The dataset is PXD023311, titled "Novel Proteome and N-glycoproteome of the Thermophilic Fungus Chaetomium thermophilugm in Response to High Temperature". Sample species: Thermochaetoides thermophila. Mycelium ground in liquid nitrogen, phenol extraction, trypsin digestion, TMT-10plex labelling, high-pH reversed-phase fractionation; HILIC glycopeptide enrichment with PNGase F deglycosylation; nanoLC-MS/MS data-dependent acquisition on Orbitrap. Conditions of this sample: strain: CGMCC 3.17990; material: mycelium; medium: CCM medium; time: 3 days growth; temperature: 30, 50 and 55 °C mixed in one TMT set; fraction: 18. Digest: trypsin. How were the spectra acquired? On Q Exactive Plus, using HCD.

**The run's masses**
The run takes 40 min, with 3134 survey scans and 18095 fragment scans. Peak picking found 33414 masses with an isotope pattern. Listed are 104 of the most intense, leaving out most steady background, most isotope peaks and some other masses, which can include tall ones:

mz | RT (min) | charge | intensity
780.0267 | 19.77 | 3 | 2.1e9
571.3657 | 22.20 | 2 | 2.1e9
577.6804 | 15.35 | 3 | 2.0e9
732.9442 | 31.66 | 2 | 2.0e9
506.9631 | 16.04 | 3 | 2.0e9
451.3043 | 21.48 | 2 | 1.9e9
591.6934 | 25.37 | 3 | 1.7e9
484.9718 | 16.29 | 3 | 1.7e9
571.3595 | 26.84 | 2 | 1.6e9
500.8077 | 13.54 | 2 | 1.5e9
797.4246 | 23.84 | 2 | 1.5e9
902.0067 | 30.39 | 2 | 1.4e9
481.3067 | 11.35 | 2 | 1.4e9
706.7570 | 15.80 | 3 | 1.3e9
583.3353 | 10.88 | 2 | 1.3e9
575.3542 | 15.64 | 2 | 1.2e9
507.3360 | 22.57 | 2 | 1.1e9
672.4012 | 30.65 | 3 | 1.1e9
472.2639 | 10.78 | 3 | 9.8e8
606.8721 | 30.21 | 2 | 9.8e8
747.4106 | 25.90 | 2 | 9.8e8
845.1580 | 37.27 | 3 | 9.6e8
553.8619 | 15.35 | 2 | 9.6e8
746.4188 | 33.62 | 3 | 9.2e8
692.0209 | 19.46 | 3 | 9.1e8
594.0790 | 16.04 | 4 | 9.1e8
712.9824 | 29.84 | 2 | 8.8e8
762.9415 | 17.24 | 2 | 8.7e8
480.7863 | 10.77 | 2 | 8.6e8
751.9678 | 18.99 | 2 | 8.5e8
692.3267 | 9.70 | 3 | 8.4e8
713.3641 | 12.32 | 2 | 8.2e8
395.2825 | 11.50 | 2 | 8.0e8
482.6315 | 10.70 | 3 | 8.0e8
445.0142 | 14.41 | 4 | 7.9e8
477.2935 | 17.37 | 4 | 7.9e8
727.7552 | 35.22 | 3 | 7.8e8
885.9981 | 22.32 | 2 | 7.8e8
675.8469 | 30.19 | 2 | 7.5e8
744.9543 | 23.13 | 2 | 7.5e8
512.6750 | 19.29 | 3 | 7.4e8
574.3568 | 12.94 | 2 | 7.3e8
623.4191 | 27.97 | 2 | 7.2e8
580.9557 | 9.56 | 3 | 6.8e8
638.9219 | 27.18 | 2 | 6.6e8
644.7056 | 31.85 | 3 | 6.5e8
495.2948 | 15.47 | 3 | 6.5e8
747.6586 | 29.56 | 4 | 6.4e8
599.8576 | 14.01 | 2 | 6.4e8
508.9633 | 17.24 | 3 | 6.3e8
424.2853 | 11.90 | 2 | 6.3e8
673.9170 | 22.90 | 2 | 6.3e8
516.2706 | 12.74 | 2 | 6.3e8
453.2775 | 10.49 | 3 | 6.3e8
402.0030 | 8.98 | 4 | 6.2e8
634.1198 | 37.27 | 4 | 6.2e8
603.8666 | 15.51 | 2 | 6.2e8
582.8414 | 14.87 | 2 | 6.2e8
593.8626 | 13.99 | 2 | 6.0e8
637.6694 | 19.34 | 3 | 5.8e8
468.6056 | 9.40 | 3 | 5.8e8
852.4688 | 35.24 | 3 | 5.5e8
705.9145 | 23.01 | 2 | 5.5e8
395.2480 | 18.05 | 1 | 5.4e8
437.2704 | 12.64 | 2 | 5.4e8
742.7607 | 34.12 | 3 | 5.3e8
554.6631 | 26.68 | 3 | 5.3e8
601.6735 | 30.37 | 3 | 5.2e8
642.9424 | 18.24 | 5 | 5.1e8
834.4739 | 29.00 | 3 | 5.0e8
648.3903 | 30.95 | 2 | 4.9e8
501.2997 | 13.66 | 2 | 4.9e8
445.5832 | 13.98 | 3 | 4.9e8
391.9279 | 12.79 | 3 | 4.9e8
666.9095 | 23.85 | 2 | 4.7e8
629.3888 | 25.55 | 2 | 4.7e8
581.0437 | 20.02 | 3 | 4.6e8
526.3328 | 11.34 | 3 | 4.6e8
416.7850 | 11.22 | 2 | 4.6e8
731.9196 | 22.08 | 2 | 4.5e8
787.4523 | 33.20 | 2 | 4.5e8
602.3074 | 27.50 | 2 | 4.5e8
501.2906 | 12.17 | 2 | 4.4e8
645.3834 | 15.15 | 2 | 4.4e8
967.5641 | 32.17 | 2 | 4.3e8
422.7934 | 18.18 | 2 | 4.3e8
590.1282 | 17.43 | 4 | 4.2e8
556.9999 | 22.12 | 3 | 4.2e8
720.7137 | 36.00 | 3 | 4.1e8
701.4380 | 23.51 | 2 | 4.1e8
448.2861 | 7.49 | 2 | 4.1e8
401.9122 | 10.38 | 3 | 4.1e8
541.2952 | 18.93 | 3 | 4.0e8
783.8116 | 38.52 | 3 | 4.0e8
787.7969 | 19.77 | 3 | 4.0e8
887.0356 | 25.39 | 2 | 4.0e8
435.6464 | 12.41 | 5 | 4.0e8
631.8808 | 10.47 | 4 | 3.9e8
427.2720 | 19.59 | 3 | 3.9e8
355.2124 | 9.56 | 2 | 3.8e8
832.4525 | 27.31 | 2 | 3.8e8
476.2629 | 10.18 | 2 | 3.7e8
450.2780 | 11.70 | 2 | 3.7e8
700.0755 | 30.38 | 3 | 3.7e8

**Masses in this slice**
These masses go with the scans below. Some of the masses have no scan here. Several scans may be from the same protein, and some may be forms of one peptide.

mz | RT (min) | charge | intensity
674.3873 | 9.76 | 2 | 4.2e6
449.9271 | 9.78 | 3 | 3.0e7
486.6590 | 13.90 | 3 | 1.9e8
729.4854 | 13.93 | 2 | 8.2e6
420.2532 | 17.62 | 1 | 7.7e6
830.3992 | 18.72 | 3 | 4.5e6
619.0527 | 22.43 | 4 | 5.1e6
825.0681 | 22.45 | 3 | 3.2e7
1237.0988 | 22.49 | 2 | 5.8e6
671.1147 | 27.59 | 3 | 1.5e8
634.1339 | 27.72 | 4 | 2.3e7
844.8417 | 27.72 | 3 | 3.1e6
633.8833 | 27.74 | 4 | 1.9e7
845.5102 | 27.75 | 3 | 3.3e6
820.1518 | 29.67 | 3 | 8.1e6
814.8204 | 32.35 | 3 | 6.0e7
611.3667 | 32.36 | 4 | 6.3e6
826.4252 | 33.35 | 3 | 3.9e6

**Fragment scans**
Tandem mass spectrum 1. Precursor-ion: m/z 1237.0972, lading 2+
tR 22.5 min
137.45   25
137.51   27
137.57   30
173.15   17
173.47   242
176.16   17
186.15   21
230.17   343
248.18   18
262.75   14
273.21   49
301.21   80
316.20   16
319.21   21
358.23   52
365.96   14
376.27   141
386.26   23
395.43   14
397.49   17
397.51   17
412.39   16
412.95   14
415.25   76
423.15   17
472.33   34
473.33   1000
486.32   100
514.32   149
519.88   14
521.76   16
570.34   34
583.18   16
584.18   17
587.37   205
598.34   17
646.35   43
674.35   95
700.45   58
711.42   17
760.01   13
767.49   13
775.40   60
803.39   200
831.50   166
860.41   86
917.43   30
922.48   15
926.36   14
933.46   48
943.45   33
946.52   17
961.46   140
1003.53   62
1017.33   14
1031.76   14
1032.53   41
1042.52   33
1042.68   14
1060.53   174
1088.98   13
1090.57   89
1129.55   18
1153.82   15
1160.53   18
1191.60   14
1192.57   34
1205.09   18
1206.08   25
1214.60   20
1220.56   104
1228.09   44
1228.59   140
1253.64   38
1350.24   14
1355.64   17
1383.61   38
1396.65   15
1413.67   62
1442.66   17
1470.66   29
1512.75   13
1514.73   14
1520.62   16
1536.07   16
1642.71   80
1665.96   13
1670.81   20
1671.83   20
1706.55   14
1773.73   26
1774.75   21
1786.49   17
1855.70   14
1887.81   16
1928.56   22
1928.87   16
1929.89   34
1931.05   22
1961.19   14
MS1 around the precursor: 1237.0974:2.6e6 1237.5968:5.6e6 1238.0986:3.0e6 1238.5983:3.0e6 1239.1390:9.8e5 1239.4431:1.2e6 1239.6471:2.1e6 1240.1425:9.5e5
Interpretation: (tmt)-AGGVC(cam)EGTVC(cam)YSGDMLNPK(tmt)
Reliability: 99%
Close rivals: nothing close
Source protein: Pyruvate carboxylase (CTHT_0073000, G0SHQ5, Chaetomium thermophilum)
Ion assignments:
intact tag: 230.17
a1: 273.21
b1: 301.21
b2: 358.23
y1: 376.27
b3: 415.25
int YSGD: 423.15
y2: 473.33
a4: 486.32
b4: 514.32
y3-NH3: 570.34
y3: 587.37
a5: 646.35
b5: 674.35
y4: 700.45
a6: 775.40
b6: 803.39
y5: 831.50
b7: 860.41
a8: 933.46
b8-H2O: 943.45
y6: 946.52
b8: 961.46
y7: 1003.53
a9: 1032.53
b9-H2O: 1042.52
b9: 1060.53
y8: 1090.57
a10: 1192.57
b10: 1220.56
prec-H2O++: 1228.09
prec-NH3++: 1228.59
y9: 1253.64
b11: 1383.61
y10-NH3: 1396.65
y10: 1413.67
a12: 1442.66
b12: 1470.66
y11: 1512.75
b14: 1642.71
y13: 1670.81
b15: 1773.73

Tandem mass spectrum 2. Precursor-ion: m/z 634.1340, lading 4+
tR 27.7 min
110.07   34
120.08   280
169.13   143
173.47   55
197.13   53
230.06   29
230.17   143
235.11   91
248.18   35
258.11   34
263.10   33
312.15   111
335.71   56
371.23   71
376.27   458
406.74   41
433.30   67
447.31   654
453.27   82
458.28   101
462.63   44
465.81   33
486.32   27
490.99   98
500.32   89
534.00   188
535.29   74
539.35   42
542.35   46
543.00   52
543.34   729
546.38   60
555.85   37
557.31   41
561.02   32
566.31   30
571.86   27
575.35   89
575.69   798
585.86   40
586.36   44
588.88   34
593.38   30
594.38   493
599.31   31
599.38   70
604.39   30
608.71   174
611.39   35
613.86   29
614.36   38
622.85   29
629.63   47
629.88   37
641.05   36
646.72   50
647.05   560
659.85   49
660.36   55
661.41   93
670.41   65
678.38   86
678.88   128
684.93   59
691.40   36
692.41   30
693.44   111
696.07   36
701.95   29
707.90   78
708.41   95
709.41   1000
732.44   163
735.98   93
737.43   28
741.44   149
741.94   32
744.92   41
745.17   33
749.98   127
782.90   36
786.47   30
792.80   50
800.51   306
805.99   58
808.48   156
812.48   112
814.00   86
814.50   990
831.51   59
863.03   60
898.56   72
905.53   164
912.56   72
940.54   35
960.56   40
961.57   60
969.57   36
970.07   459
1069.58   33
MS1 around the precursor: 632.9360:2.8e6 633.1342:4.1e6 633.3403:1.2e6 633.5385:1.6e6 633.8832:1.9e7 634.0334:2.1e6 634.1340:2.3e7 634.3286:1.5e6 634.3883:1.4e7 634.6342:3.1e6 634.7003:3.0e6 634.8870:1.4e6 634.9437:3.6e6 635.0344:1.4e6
Interpretation: (tmt)-LDK(tmt)RPGLFLEPVDFAK(tmt) via the M+1 peak
Reliability: 99%
Close rivals: nothing close
Source protein: Pyruvate carboxylase (CTHT_0073000, G0SHQ5, Chaetomium thermophilum)
Ion assignments:
F immonium: 120.08
int PV-CO: 169.13
int PV: 197.13
intact tag: 230.17
int DF-CO: 235.11
int DF: 263.10
int PVD: 312.15
y1: 376.27
y2: 447.31
y6++: 453.27
b2: 458.28
b8+++: 462.63
b4++: 486.32
b9+++: 500.32
b10+++: 543.34
b11+++: 575.69
y3: 594.38
b12+++: 608.71
b7-NH3++: 611.39
b13+++: 647.05
b8-NH3++: 684.93
y4-H2O: 691.40
y14+++: 692.41
b8++: 693.44
b14+++: 696.07
y4: 709.41
b9++: 749.98
b10-NH3++: 805.99
y5: 808.48
b10++: 814.50
b11++: 863.03
y6: 905.53
b12++: 912.56
b13-NH3++: 961.57
b13++: 970.07

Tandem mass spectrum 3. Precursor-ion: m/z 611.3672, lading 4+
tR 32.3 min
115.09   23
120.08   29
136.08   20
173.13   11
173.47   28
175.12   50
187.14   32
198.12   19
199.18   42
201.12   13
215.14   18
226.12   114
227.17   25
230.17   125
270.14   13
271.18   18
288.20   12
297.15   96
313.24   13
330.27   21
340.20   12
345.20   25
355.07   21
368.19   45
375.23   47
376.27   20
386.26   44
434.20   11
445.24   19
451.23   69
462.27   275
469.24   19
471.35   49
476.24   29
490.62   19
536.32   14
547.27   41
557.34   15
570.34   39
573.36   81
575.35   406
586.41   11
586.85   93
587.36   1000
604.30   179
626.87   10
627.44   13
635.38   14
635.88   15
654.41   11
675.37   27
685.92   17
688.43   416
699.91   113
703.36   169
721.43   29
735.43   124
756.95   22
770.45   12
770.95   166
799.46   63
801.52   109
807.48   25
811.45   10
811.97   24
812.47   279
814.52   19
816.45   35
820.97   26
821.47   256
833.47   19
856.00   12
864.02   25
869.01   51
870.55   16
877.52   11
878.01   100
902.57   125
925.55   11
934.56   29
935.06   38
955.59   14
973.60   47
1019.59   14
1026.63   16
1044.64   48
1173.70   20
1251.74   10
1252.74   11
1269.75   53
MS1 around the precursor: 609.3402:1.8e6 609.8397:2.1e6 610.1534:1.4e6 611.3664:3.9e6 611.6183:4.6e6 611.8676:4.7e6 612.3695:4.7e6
Interpretation: (tmt)-DMAGVLK(tmt)PQAATILISSIR
Reliability: 99%
Close rivals: nothing close
Source protein: Pyruvate carboxylase (CTHT_0073000, G0SHQ5, Chaetomium thermophilum)
Ion assignments:
int IS-CO: 173.13
y1: 175.12
int TI-CO: 187.14
int PQ-CO: 198.12
int IL-CO: 199.18
int IS: 201.12
int TI: 215.14
int PQ: 226.12
int IL: 227.17
intact tag: 230.17
y2-NH3: 271.18
y2: 288.20
int PQA: 297.15
b1: 345.20
int PQAA: 368.19
y3: 375.23
y4-NH3: 445.24
y4: 462.27
int PQAAT: 469.24
int LK(tmt): 471.35
b2: 476.24
b3: 547.27
y5-H2O: 557.34
y5: 575.35
y11++: 586.85
b7++: 587.36
b4: 604.30
int GVLK(tmt): 627.44
y12++: 635.38
b8++: 635.88
int K(tmt)PQA: 654.41
a5: 675.37
y6: 688.43
b9++: 699.91
b5: 703.36
b10++: 735.43
b11++: 770.95
y7: 801.52
b12-H2O++: 812.47
b6: 816.45
b12++: 821.47
b13-H2O++: 869.01
y14++: 870.55
b13++: 878.01
y8: 902.57
b14-H2O++: 925.55
b14++: 934.56
b14++ 13C: 935.06
y9-H2O: 955.59
y9: 973.60
y10-H2O: 1026.63
y10: 1044.64
b7: 1173.70
y12-H2O: 1251.74
b8-H2O: 1252.74
y12: 1269.75

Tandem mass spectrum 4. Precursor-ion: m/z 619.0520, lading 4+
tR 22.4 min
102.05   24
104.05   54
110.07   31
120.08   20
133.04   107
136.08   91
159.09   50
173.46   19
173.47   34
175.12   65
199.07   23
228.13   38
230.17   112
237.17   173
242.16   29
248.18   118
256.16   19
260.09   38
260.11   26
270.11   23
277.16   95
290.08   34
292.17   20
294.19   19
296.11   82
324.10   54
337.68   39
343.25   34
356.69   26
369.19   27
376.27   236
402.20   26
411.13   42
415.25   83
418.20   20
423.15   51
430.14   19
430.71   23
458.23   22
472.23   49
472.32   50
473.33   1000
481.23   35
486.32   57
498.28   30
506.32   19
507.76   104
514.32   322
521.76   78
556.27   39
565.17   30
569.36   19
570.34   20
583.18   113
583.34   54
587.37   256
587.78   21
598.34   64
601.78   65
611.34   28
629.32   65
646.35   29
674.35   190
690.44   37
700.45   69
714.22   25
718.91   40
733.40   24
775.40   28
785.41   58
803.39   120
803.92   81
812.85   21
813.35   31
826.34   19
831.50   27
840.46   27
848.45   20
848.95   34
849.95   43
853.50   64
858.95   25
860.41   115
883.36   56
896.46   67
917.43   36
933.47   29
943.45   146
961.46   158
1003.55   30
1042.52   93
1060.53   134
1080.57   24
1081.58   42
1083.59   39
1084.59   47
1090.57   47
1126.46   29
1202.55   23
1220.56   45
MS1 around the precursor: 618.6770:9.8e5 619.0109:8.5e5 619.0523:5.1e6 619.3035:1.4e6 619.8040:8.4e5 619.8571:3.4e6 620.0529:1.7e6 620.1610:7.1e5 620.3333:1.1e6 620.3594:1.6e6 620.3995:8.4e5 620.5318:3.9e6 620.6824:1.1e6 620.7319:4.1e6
Same neutral mass as scan 1, at another charge and at about the same time. The peaks in common include that scan's b10, y1, y2, y3, y4, y5, y7 and y8.
Interpretation: (tmt)-AGGVC(cam)EGTVC(cam)YSGDMLNPK(tmt)
Reliability: 99%
Close rivals: nothing close
Source protein: Pyruvate carboxylase (CTHT_0073000, G0SHQ5, Chaetomium thermophilum)
Ion assignments:
E immonium: 102.05
M immonium: 104.05
C(cam) immonium: 133.04
Y immonium: 136.08
int LN: 228.13
intact tag: 230.17
y2++: 237.17
int SGD: 260.09
int VC(cam): 260.11
int C(cam)E: 290.08
y3++: 294.19
int C(cam)Y-CO: 296.11
int C(cam)Y: 324.10
y1: 376.27
int C(cam)YS: 411.13
b3: 415.25
int YSGD: 423.15
y2: 473.33
a4: 486.32
b4: 514.32
y3-H2O: 569.36
y3-NH3: 570.34
y3: 587.37
a5: 646.35
b5: 674.35
y4: 700.45
a6: 775.40
b6: 803.39
y5: 831.50
b7: 860.41
a8: 933.47
b8-H2O: 943.45
b8: 961.46
y7: 1003.55
b9-H2O: 1042.52
b9: 1060.53
y8: 1090.57
b10-H2O: 1202.55
b10: 1220.56
Likely co-fragmented peptide: (tmt)-LYIAYPNR (2+, m/z 619.86): y1 175.12, b2 506.32, b4 690.44, y6 733.40, b5 853.50, y7 896.46

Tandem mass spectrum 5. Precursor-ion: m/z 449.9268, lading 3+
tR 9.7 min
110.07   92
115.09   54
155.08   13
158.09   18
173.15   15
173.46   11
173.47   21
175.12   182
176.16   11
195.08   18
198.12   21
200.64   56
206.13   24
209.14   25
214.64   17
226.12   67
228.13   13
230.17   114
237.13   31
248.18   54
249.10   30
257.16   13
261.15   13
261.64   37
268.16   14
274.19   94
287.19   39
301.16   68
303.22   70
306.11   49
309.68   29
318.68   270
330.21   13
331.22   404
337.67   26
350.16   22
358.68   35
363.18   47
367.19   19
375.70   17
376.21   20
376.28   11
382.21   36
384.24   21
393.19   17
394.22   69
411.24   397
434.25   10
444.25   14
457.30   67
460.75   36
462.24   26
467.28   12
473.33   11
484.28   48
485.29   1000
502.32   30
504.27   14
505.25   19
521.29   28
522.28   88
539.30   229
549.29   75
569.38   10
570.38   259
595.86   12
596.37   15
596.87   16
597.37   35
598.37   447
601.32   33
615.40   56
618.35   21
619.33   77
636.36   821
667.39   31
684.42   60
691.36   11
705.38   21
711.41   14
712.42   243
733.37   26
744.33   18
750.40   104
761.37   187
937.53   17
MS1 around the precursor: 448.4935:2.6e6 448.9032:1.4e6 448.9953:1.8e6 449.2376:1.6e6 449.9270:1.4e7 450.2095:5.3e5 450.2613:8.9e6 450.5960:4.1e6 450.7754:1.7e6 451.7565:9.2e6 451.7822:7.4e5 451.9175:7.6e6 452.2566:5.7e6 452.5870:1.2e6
Interpretation: (tmt)-TPGLNPQHVR
Reliability: 99%
Close rivals: nothing close
Source protein: Pyruvate carboxylase (CTHT_0073000, G0SHQ5, Chaetomium thermophilum)
Ion assignments:
H immonium: 110.07
int PG: 155.08
y1-NH3: 158.09
y1: 175.12
int PQ-CO: 198.12
y3++: 206.13
int HV-CO: 209.14
int PQ: 226.12
int LN: 228.13
intact tag: 230.17
int HV: 237.13
y2-NH3: 257.16
y4-NH3++: 261.64
int PGL: 268.16
y2: 274.19
a1: 303.22
y5++: 318.68
b1: 331.22
int PQH: 363.18
y6-NH3++: 367.19
y6++: 375.70
int PGLN: 382.21
y3-NH3: 394.22
y3: 411.24
prec-NH3+++: 444.25
a3: 457.30
y8++: 460.75
int PQHV: 462.24
b3-H2O: 467.28
b3: 485.29
y4-H2O: 521.29
y4-NH3: 522.28
y4: 539.30
a4: 570.38
b4: 598.37
y5-NH3: 619.33
y5: 636.36
a5: 684.42
b5: 712.42
y6-NH3: 733.37
y6: 750.40
b7: 937.53

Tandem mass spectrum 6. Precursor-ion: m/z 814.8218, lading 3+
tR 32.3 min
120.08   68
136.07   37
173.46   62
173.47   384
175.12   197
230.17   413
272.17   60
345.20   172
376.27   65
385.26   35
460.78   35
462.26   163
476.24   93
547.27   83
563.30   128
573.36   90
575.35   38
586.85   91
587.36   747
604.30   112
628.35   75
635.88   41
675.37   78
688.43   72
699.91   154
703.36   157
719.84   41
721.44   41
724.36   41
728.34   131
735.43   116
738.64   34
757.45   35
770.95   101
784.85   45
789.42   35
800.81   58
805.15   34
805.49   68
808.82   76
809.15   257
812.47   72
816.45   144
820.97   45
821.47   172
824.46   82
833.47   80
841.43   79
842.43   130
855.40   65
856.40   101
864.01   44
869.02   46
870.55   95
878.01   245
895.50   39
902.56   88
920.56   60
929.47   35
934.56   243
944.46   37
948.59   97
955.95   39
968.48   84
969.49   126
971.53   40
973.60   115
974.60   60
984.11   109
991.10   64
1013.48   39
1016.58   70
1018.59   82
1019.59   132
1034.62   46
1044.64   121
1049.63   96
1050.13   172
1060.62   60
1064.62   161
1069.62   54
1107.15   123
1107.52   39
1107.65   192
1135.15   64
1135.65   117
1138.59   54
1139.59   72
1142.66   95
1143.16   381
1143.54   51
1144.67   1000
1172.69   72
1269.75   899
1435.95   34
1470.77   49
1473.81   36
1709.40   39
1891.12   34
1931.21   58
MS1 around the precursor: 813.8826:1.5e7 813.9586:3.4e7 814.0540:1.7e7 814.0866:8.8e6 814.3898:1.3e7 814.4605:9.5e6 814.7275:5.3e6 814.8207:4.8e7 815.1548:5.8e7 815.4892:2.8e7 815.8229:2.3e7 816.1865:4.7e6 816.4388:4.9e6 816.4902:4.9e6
The same neutral mass as scan 3, at another charge and at about the same time. The peaks in common include scan 3's y5, y6, y8, y9, y10, y11++, y12 and y14++.
Interpretation: (tmt)-DMAGVLK(tmt)PQAATILISSIR
Reliability: 99%
Close rivals: nothing close
Source protein: Pyruvate carboxylase (CTHT_0073000, G0SHQ5, Chaetomium thermophilum)
Ion assignments:
y1: 175.12
intact tag: 230.17
b1: 345.20
y4: 462.26
b2: 476.24
b3: 547.27
y5: 575.35
y11++: 586.85
b7++: 587.36
b4: 604.30
b8++: 635.88
a5: 675.37
y6: 688.43
b9++: 699.91
b5: 703.36
b10++: 735.43
b11++: 770.95
y13-NH3++: 805.49
prec-H2O+++: 808.82
prec-NH3+++: 809.15
b12-H2O++: 812.47
b6: 816.45
b12++: 821.47
b13-H2O++: 869.02
y14++: 870.55
b13++: 878.01
y8: 902.56
b14++: 934.56
y16++: 948.59
y9: 973.60
y17++: 984.11
b15++: 991.10
b16++: 1034.62
y10: 1044.64
y18++: 1049.63
y18++ 13C: 1050.13
b17-NH3++: 1069.62
y11: 1172.69
y12: 1269.75

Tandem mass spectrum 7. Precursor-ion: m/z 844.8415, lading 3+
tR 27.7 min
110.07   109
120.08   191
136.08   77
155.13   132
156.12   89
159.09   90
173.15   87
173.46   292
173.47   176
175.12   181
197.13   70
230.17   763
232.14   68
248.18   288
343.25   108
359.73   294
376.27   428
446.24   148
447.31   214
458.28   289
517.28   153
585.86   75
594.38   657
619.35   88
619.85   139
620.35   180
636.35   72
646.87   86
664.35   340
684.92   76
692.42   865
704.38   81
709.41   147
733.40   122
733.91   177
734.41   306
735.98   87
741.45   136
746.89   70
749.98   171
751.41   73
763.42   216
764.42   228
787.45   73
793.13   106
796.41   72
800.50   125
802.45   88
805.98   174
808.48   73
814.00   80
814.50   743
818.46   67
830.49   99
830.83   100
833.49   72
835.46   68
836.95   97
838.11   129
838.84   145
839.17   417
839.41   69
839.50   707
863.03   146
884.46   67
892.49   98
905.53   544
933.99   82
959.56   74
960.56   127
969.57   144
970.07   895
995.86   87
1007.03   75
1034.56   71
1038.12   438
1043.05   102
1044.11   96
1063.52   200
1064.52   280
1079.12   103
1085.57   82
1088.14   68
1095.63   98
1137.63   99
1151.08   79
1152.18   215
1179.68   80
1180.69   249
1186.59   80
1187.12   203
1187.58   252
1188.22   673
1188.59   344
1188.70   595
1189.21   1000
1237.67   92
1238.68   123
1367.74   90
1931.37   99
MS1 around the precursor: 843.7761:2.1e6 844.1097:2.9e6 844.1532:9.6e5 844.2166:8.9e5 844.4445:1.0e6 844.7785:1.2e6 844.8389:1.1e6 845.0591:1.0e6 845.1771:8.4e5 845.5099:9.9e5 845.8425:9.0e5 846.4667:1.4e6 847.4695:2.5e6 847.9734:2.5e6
Interpretation: (tmt)-LDK(tmt)RPGLFLEPVDFAK(tmt)
Reliability: 99%
Close rivals: nothing close
Source protein: Pyruvate carboxylase (CTHT_0073000, G0SHQ5, Chaetomium thermophilum)
Ion assignments:
F immonium: 120.08
intact tag: 230.17
b1: 343.25
y1: 376.27
y2: 447.31
b2: 458.28
y3: 594.38
b8-NH3++: 684.92
y14+++: 692.42
y4: 709.41
b9++: 749.98
b10-NH3++: 805.98
y5: 808.48
b10++: 814.50
prec-H2O+++: 838.84
prec-NH3+++: 839.17
prec-NH3+++ 13C: 839.50
b11++: 863.03
y6: 905.53
b13++: 970.07
y7: 1034.56
y14++: 1038.12
b15++: 1079.12
y15++: 1095.63
Likely co-fragmented peptide: (tmt)-SEAFVQGDVETGFVDK(tmt)WR (3+, m/z 843.44): y1 175.12, b2 446.24, b3 517.28, b4 664.35, b5 763.42, b8 1063.52

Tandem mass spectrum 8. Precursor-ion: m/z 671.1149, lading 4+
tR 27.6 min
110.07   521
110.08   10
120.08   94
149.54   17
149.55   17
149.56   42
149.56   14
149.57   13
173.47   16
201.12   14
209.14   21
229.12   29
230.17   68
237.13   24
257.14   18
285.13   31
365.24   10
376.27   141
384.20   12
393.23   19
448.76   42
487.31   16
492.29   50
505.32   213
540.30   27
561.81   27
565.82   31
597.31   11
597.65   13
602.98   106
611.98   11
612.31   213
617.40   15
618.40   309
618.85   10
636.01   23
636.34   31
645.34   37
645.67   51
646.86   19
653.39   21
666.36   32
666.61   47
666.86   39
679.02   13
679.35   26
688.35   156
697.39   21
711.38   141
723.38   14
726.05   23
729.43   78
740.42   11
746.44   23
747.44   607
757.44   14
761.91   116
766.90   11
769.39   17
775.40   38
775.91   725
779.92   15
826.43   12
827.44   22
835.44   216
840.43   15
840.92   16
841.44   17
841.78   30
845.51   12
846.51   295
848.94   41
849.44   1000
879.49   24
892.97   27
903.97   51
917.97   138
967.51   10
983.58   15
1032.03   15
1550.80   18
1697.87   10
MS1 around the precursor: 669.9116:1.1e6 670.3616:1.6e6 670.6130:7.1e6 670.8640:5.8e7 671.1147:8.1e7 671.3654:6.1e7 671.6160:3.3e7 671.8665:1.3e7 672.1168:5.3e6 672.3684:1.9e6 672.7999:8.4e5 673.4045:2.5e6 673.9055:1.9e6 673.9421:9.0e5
Interpretation: (tmt)-YFLSRPEIGEEFHVELEK(tmt) via the M+1 peak
Reliability: 99%
Close rivals: nothing close
Source protein: Pyruvate carboxylase (CTHT_0073000, G0SHQ5, Chaetomium thermophilum)
Ion assignments:
H immonium: 110.07
F immonium: 120.08
int LS: 201.12
int HV-CO: 209.14
int VE: 229.12
intact tag: 230.17
int HV: 237.13
int FH-CO: 257.14
int FH: 285.13
a1: 365.24
y1: 376.27
int FHV: 384.20
b1: 393.23
b5++: 448.76
y2-H2O: 487.31
y6++: 492.29
y2: 505.32
b2: 540.30
b7++: 561.81
y7++: 565.82
b13+++: 612.31
y3: 618.40
b14+++: 645.34
b14+++ 13C: 645.67
b9++: 646.86
b3: 653.39
prec-H2O++++: 666.36
prec-NH3++++: 666.61
prec-NH3++++ 13C: 666.86
b15+++: 688.35
b10++: 711.38
y10++: 723.38
b16+++: 726.05
y4-H2O: 729.43
b4: 740.42
y4: 747.44
b11-H2O++: 766.90
b11++: 775.91
y11++: 779.92
y12-H2O++: 835.44
b12-H2O++: 840.43
b12-NH3++: 840.92
y5: 846.51
b12++: 849.44
b5-NH3: 879.49
y13++: 892.97
b13++: 917.97
b14++: 967.51
y6: 983.58
b15++: 1032.03
b11: 1550.80
b12: 1697.87

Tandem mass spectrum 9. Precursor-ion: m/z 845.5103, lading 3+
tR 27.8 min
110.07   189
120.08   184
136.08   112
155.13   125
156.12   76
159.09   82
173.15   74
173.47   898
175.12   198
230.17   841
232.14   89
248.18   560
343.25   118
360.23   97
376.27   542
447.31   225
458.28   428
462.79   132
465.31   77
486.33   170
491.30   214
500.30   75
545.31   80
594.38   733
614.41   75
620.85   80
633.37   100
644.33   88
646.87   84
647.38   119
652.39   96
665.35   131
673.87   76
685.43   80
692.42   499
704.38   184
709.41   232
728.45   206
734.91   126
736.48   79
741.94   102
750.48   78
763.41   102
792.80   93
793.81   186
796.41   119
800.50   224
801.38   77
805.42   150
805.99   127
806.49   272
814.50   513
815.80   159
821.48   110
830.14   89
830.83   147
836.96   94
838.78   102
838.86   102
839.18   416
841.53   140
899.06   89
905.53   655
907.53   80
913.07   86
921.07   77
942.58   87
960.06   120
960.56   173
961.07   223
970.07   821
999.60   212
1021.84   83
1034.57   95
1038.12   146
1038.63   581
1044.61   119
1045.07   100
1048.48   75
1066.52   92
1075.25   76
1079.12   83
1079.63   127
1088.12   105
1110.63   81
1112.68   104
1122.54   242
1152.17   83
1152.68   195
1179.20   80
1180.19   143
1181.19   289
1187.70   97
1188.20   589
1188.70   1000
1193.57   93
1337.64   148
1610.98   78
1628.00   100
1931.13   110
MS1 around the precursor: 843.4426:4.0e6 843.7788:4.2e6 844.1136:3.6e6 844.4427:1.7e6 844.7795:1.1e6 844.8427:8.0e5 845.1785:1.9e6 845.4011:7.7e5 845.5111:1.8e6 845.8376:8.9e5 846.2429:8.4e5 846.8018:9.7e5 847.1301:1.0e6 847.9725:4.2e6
Interpretation: (tmt)-LDK(tmt)RPGLFLEPVDFAK(tmt) via the M+2 peak
Reliability: 99%
Close rivals: nothing close
Source protein: Pyruvate carboxylase (CTHT_0073000, G0SHQ5, Chaetomium thermophilum)
Ion assignments:
F immonium: 120.08
intact tag: 230.17
b1: 343.25
y1: 376.27
y2: 447.31
b2: 458.28
b4++: 486.33
y3: 594.38
y14+++: 692.42
y4: 709.41
b10-NH3++: 805.99
b10-NH3++ 13C: 806.49
b10++: 814.50
prec-NH3+++: 839.18
y6: 905.53
b13-H2O++: 961.07
b13++: 970.07
y7: 1034.57
y14++: 1038.12
y14++ 13C: 1038.63
b15++: 1079.12
b15++ 13C: 1079.63
b10-NH3: 1610.98
b10: 1628.00

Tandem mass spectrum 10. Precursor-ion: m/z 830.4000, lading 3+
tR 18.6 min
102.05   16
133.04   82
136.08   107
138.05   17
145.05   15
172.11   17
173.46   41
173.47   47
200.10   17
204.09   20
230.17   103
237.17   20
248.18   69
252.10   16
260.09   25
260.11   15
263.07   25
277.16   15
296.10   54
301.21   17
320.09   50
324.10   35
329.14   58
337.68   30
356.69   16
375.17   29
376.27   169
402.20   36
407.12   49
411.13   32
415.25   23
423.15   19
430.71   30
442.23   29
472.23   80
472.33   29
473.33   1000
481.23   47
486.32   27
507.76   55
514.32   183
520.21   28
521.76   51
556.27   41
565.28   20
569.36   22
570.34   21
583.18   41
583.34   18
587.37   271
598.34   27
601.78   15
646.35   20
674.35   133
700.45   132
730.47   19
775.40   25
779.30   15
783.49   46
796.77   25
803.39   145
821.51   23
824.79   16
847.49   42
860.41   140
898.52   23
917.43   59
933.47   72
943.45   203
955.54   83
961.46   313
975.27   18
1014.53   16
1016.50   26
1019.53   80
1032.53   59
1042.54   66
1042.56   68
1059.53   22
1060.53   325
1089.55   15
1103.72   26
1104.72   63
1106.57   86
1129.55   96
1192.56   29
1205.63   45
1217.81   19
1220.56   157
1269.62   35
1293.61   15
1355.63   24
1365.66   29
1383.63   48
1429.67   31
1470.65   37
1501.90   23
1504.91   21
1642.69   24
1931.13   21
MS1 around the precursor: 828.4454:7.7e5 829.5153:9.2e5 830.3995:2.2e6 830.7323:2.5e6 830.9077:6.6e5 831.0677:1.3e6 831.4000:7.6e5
Compared with scan 1, this peptide measures about 16.00 Da heavier. Shared peaks include that scan's b10, b11, b12, b14, y1, y2, y3 and y4. Moved by the same mass: scan 1's y5 to 847.49, y7 to 1019.53, y8 to 1106.57, y9 to 1269.62, y10 to 1429.67.
Interpretation: (tmt)-AGGVC(cam)EGTVC(cam)YSGDM(ox)LNPK(tmt)
Reliability: 99%
Close rivals: nothing close
Source protein: Pyruvate carboxylase (CTHT_0073000, G0SHQ5, Chaetomium thermophilum)
Ion assignments:
E immonium: 102.05
C(cam) immonium: 133.04
Y immonium: 136.08
intact tag: 230.17
y2++: 237.17
int SGD: 260.09
int VC(cam): 260.11
int DM(ox): 263.07
int C(cam)Y-CO: 296.10
b1: 301.21
int GDM(ox): 320.09
int C(cam)Y: 324.10
int M(ox)LN: 375.17
y1: 376.27
int SGDM(ox): 407.12
int C(cam)YS: 411.13
b3: 415.25
int YSGD: 423.15
y2: 473.33
a4: 486.32
b4: 514.32
y3-H2O: 569.36
y3-NH3: 570.34
y3: 587.37
a5: 646.35
b5: 674.35
y4: 700.45
a6: 775.40
y5-CH4SO: 783.49
b6: 803.39
y5: 847.49
b7: 860.41
y6-CH4SO: 898.52
a8: 933.47
b8-H2O: 943.45
y7-CH4SO: 955.54
b8: 961.46
y7: 1019.53
a9: 1032.53
b9: 1060.53
y8: 1106.57
a10: 1192.56
y9-CH4SO: 1205.63
b10: 1220.56
y9: 1269.62
a11: 1355.63
y10-CH4SO: 1365.66
b11: 1383.63
y10: 1429.67
b12: 1470.65
b14: 1642.69

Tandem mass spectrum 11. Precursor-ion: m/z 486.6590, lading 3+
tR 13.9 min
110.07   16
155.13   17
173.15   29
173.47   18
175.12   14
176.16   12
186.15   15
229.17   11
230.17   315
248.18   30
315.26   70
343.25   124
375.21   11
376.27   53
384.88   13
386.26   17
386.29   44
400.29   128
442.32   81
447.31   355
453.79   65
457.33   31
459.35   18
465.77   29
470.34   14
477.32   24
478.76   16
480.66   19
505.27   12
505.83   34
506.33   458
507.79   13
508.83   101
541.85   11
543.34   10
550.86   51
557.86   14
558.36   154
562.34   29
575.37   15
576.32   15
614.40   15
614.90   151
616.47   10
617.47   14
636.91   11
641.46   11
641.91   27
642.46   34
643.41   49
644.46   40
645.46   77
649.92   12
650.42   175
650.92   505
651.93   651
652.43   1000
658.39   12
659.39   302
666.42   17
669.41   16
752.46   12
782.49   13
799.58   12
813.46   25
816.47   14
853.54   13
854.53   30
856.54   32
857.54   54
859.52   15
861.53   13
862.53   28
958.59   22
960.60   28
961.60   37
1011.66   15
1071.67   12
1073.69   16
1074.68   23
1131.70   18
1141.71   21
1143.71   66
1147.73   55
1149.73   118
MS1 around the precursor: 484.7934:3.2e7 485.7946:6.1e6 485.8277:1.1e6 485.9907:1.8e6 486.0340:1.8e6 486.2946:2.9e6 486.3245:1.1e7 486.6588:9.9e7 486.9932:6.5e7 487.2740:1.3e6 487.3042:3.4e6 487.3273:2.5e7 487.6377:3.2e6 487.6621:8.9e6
Interpretation: (tmt)-IVK(tmt)PDAK(tmt)
Reliability: 99%
Close rivals: nothing close
Source protein: Pyruvate carboxylase (CTHT_0073000, G0SHQ5, Chaetomium thermophilum)
Ion assignments:
intact tag: 230.17
a1: 315.26
b1: 343.25
y1: 376.27
b3++: 400.29
b2: 442.32
y2: 447.31
prec-H2O+++: 480.66
b5++: 506.33
y5++: 508.83
b6++: 541.85
y6++: 558.36
y3: 562.34
y4: 659.39
int VK(tmt)PD: 669.41
b3: 799.58
b5: 1011.66

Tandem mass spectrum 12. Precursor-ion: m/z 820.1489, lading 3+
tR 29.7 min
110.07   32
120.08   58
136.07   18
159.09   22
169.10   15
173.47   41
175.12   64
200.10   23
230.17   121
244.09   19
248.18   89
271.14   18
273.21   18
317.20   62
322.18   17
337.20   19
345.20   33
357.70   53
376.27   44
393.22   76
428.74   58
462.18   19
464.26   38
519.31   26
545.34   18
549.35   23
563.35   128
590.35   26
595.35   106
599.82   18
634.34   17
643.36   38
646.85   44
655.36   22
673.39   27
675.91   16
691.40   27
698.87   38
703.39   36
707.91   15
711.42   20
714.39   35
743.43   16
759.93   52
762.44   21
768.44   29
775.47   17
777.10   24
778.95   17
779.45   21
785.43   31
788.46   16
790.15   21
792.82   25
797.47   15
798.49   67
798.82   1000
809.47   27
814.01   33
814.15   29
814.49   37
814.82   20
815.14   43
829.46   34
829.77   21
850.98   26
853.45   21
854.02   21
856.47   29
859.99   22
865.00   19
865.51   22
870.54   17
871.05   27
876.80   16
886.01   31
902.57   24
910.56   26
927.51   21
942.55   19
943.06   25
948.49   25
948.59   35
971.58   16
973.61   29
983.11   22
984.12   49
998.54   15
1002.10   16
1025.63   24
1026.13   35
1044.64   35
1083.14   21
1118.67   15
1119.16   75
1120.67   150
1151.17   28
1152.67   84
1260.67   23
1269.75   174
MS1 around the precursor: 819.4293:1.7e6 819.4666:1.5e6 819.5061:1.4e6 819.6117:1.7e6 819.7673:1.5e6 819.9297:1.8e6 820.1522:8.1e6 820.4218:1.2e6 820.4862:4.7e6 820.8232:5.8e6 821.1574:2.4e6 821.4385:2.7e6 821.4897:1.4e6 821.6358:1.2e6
Against scan 6, this peptide measures about 15.98 Da heavier. The peaks in common include scan 6's b1, y1, y8, y10, y12, y14++, y16++ and y17++. Moved by the same mass, divided by the ion's charge: scan 6's b7++ to 595.35, b9++ to 707.91, b10++ to 743.43, b11++ to 778.95, b12++ to 829.46.
Interpretation: (tmt)-DM(ox)AGVLK(tmt)PQAATILISSIR
Reliability: 99%
Close rivals: nothing close
Source protein: Pyruvate carboxylase (CTHT_0073000, G0SHQ5, Chaetomium thermophilum)
Ion assignments:
y1: 175.12
intact tag: 230.17
a1: 317.20
b1: 345.20
b7++: 595.35
b5-CH4SO: 655.36
b9++: 707.91
b10++: 743.43
b6-CH4SO: 768.44
b11++: 778.95
b11++ 13C: 779.45
prec-CH4SO+++: 798.82
y13++: 814.01
prec-H2O+++: 814.15
b12++: 829.46
y14++: 870.54
y14++ 13C: 871.05
b13++: 886.01
y8: 902.57
b14++: 942.55
b14++ 13C: 943.06
y16++: 948.59
y17++: 984.12
y10: 1044.64
y12: 1269.75

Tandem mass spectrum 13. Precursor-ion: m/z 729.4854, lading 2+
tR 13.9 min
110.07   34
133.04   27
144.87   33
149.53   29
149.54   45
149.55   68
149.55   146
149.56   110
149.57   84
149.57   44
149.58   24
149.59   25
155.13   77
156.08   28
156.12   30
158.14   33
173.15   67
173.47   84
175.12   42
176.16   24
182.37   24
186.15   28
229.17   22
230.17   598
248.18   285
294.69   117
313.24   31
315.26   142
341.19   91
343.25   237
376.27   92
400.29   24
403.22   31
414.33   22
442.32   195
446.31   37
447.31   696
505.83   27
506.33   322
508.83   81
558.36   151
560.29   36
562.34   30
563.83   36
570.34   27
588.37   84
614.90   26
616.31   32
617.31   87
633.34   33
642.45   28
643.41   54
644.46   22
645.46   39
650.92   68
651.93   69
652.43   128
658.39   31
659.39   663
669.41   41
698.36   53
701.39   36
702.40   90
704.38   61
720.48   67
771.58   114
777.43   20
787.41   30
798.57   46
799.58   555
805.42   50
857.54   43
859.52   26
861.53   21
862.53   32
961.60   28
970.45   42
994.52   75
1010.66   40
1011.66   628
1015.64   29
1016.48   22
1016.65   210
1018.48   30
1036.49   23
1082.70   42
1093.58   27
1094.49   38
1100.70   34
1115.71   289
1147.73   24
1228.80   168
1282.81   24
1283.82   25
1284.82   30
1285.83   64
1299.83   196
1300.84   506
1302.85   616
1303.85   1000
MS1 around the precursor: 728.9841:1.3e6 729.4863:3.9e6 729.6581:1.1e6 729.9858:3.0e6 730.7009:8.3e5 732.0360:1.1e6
Same neutral mass as scan 11, in a different charge state and at about the same time. Shared peaks include that scan's b5, b5++, y1, y2, y3, y4, y5++ and y6++.
Interpretation: (tmt)-IVK(tmt)PDAK(tmt)
Reliability: 99%
Close rivals: nothing close
Source protein: Pyruvate carboxylase (CTHT_0073000, G0SHQ5, Chaetomium thermophilum)
Ion assignments:
intact tag: 230.17
a1: 315.26
b1: 343.25
y1: 376.27
a2: 414.33
b2: 442.32
y2: 447.31
b5++: 506.33
y5++: 508.83
y6++: 558.36
y3: 562.34
int K(tmt)PD: 570.34
y4: 659.39
int VK(tmt)PD: 669.41
prec-H2O++: 720.48
a3: 771.58
b3: 799.58
b5: 1011.66
y5: 1016.65
b6: 1082.70
y6: 1115.71

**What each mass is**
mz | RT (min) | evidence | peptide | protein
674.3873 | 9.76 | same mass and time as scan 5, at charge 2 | (tmt)-TPGLNPQHVR | Pyruvate carboxylase (G0SHQ5)
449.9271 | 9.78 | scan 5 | (tmt)-TPGLNPQHVR | Pyruvate carboxylase (G0SHQ5)
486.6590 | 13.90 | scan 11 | (tmt)-IVK(tmt)PDAK(tmt) | Pyruvate carboxylase (G0SHQ5)
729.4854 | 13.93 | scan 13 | (tmt)-IVK(tmt)PDAK(tmt) | Pyruvate carboxylase (G0SHQ5)
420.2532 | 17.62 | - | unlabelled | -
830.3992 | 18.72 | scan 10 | (tmt)-AGGVC(cam)EGTVC(cam)YSGDM(ox)LNPK(tmt) | Pyruvate carboxylase (G0SHQ5)
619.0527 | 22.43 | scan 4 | (tmt)-AGGVC(cam)EGTVC(cam)YSGDMLNPK(tmt) | Pyruvate carboxylase (G0SHQ5)
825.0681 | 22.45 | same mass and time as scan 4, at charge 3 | (tmt)-AGGVC(cam)EGTVC(cam)YSGDMLNPK(tmt) | Pyruvate carboxylase (G0SHQ5)
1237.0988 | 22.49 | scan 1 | (tmt)-AGGVC(cam)EGTVC(cam)YSGDMLNPK(tmt) | Pyruvate carboxylase (G0SHQ5)
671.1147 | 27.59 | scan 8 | (tmt)-YFLSRPEIGEEFHVELEK(tmt) via the M+1 peak | Pyruvate carboxylase (G0SHQ5)
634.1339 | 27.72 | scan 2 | (tmt)-LDK(tmt)RPGLFLEPVDFAK(tmt) via the M+1 peak | Pyruvate carboxylase (G0SHQ5)
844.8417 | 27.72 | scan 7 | (tmt)-LDK(tmt)RPGLFLEPVDFAK(tmt) | Pyruvate carboxylase (G0SHQ5)
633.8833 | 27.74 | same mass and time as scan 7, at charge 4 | (tmt)-LDK(tmt)RPGLFLEPVDFAK(tmt) | Pyruvate carboxylase (G0SHQ5)
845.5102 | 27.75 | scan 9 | (tmt)-LDK(tmt)RPGLFLEPVDFAK(tmt) via the M+2 peak | Pyruvate carboxylase (G0SHQ5)
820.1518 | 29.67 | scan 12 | (tmt)-DM(ox)AGVLK(tmt)PQAATILISSIR | Pyruvate carboxylase (G0SHQ5)
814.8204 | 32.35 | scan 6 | (tmt)-DMAGVLK(tmt)PQAATILISSIR | Pyruvate carboxylase (G0SHQ5)
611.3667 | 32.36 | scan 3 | (tmt)-DMAGVLK(tmt)PQAATILISSIR | Pyruvate carboxylase (G0SHQ5)
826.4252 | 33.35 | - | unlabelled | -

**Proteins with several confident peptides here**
- Scans 1, 2, 3, 4, 5, 6, 7, 8, 9, 10, 11, 12 and 13: 6 peptides of Pyruvate carboxylase (CTHT_0073000, G0SHQ5, Chaetomium thermophilum). These scans cover residues 708-726, 753-771, 834-843, 983-998, 1045-1062 and 1186-1192 of its 1192 residues.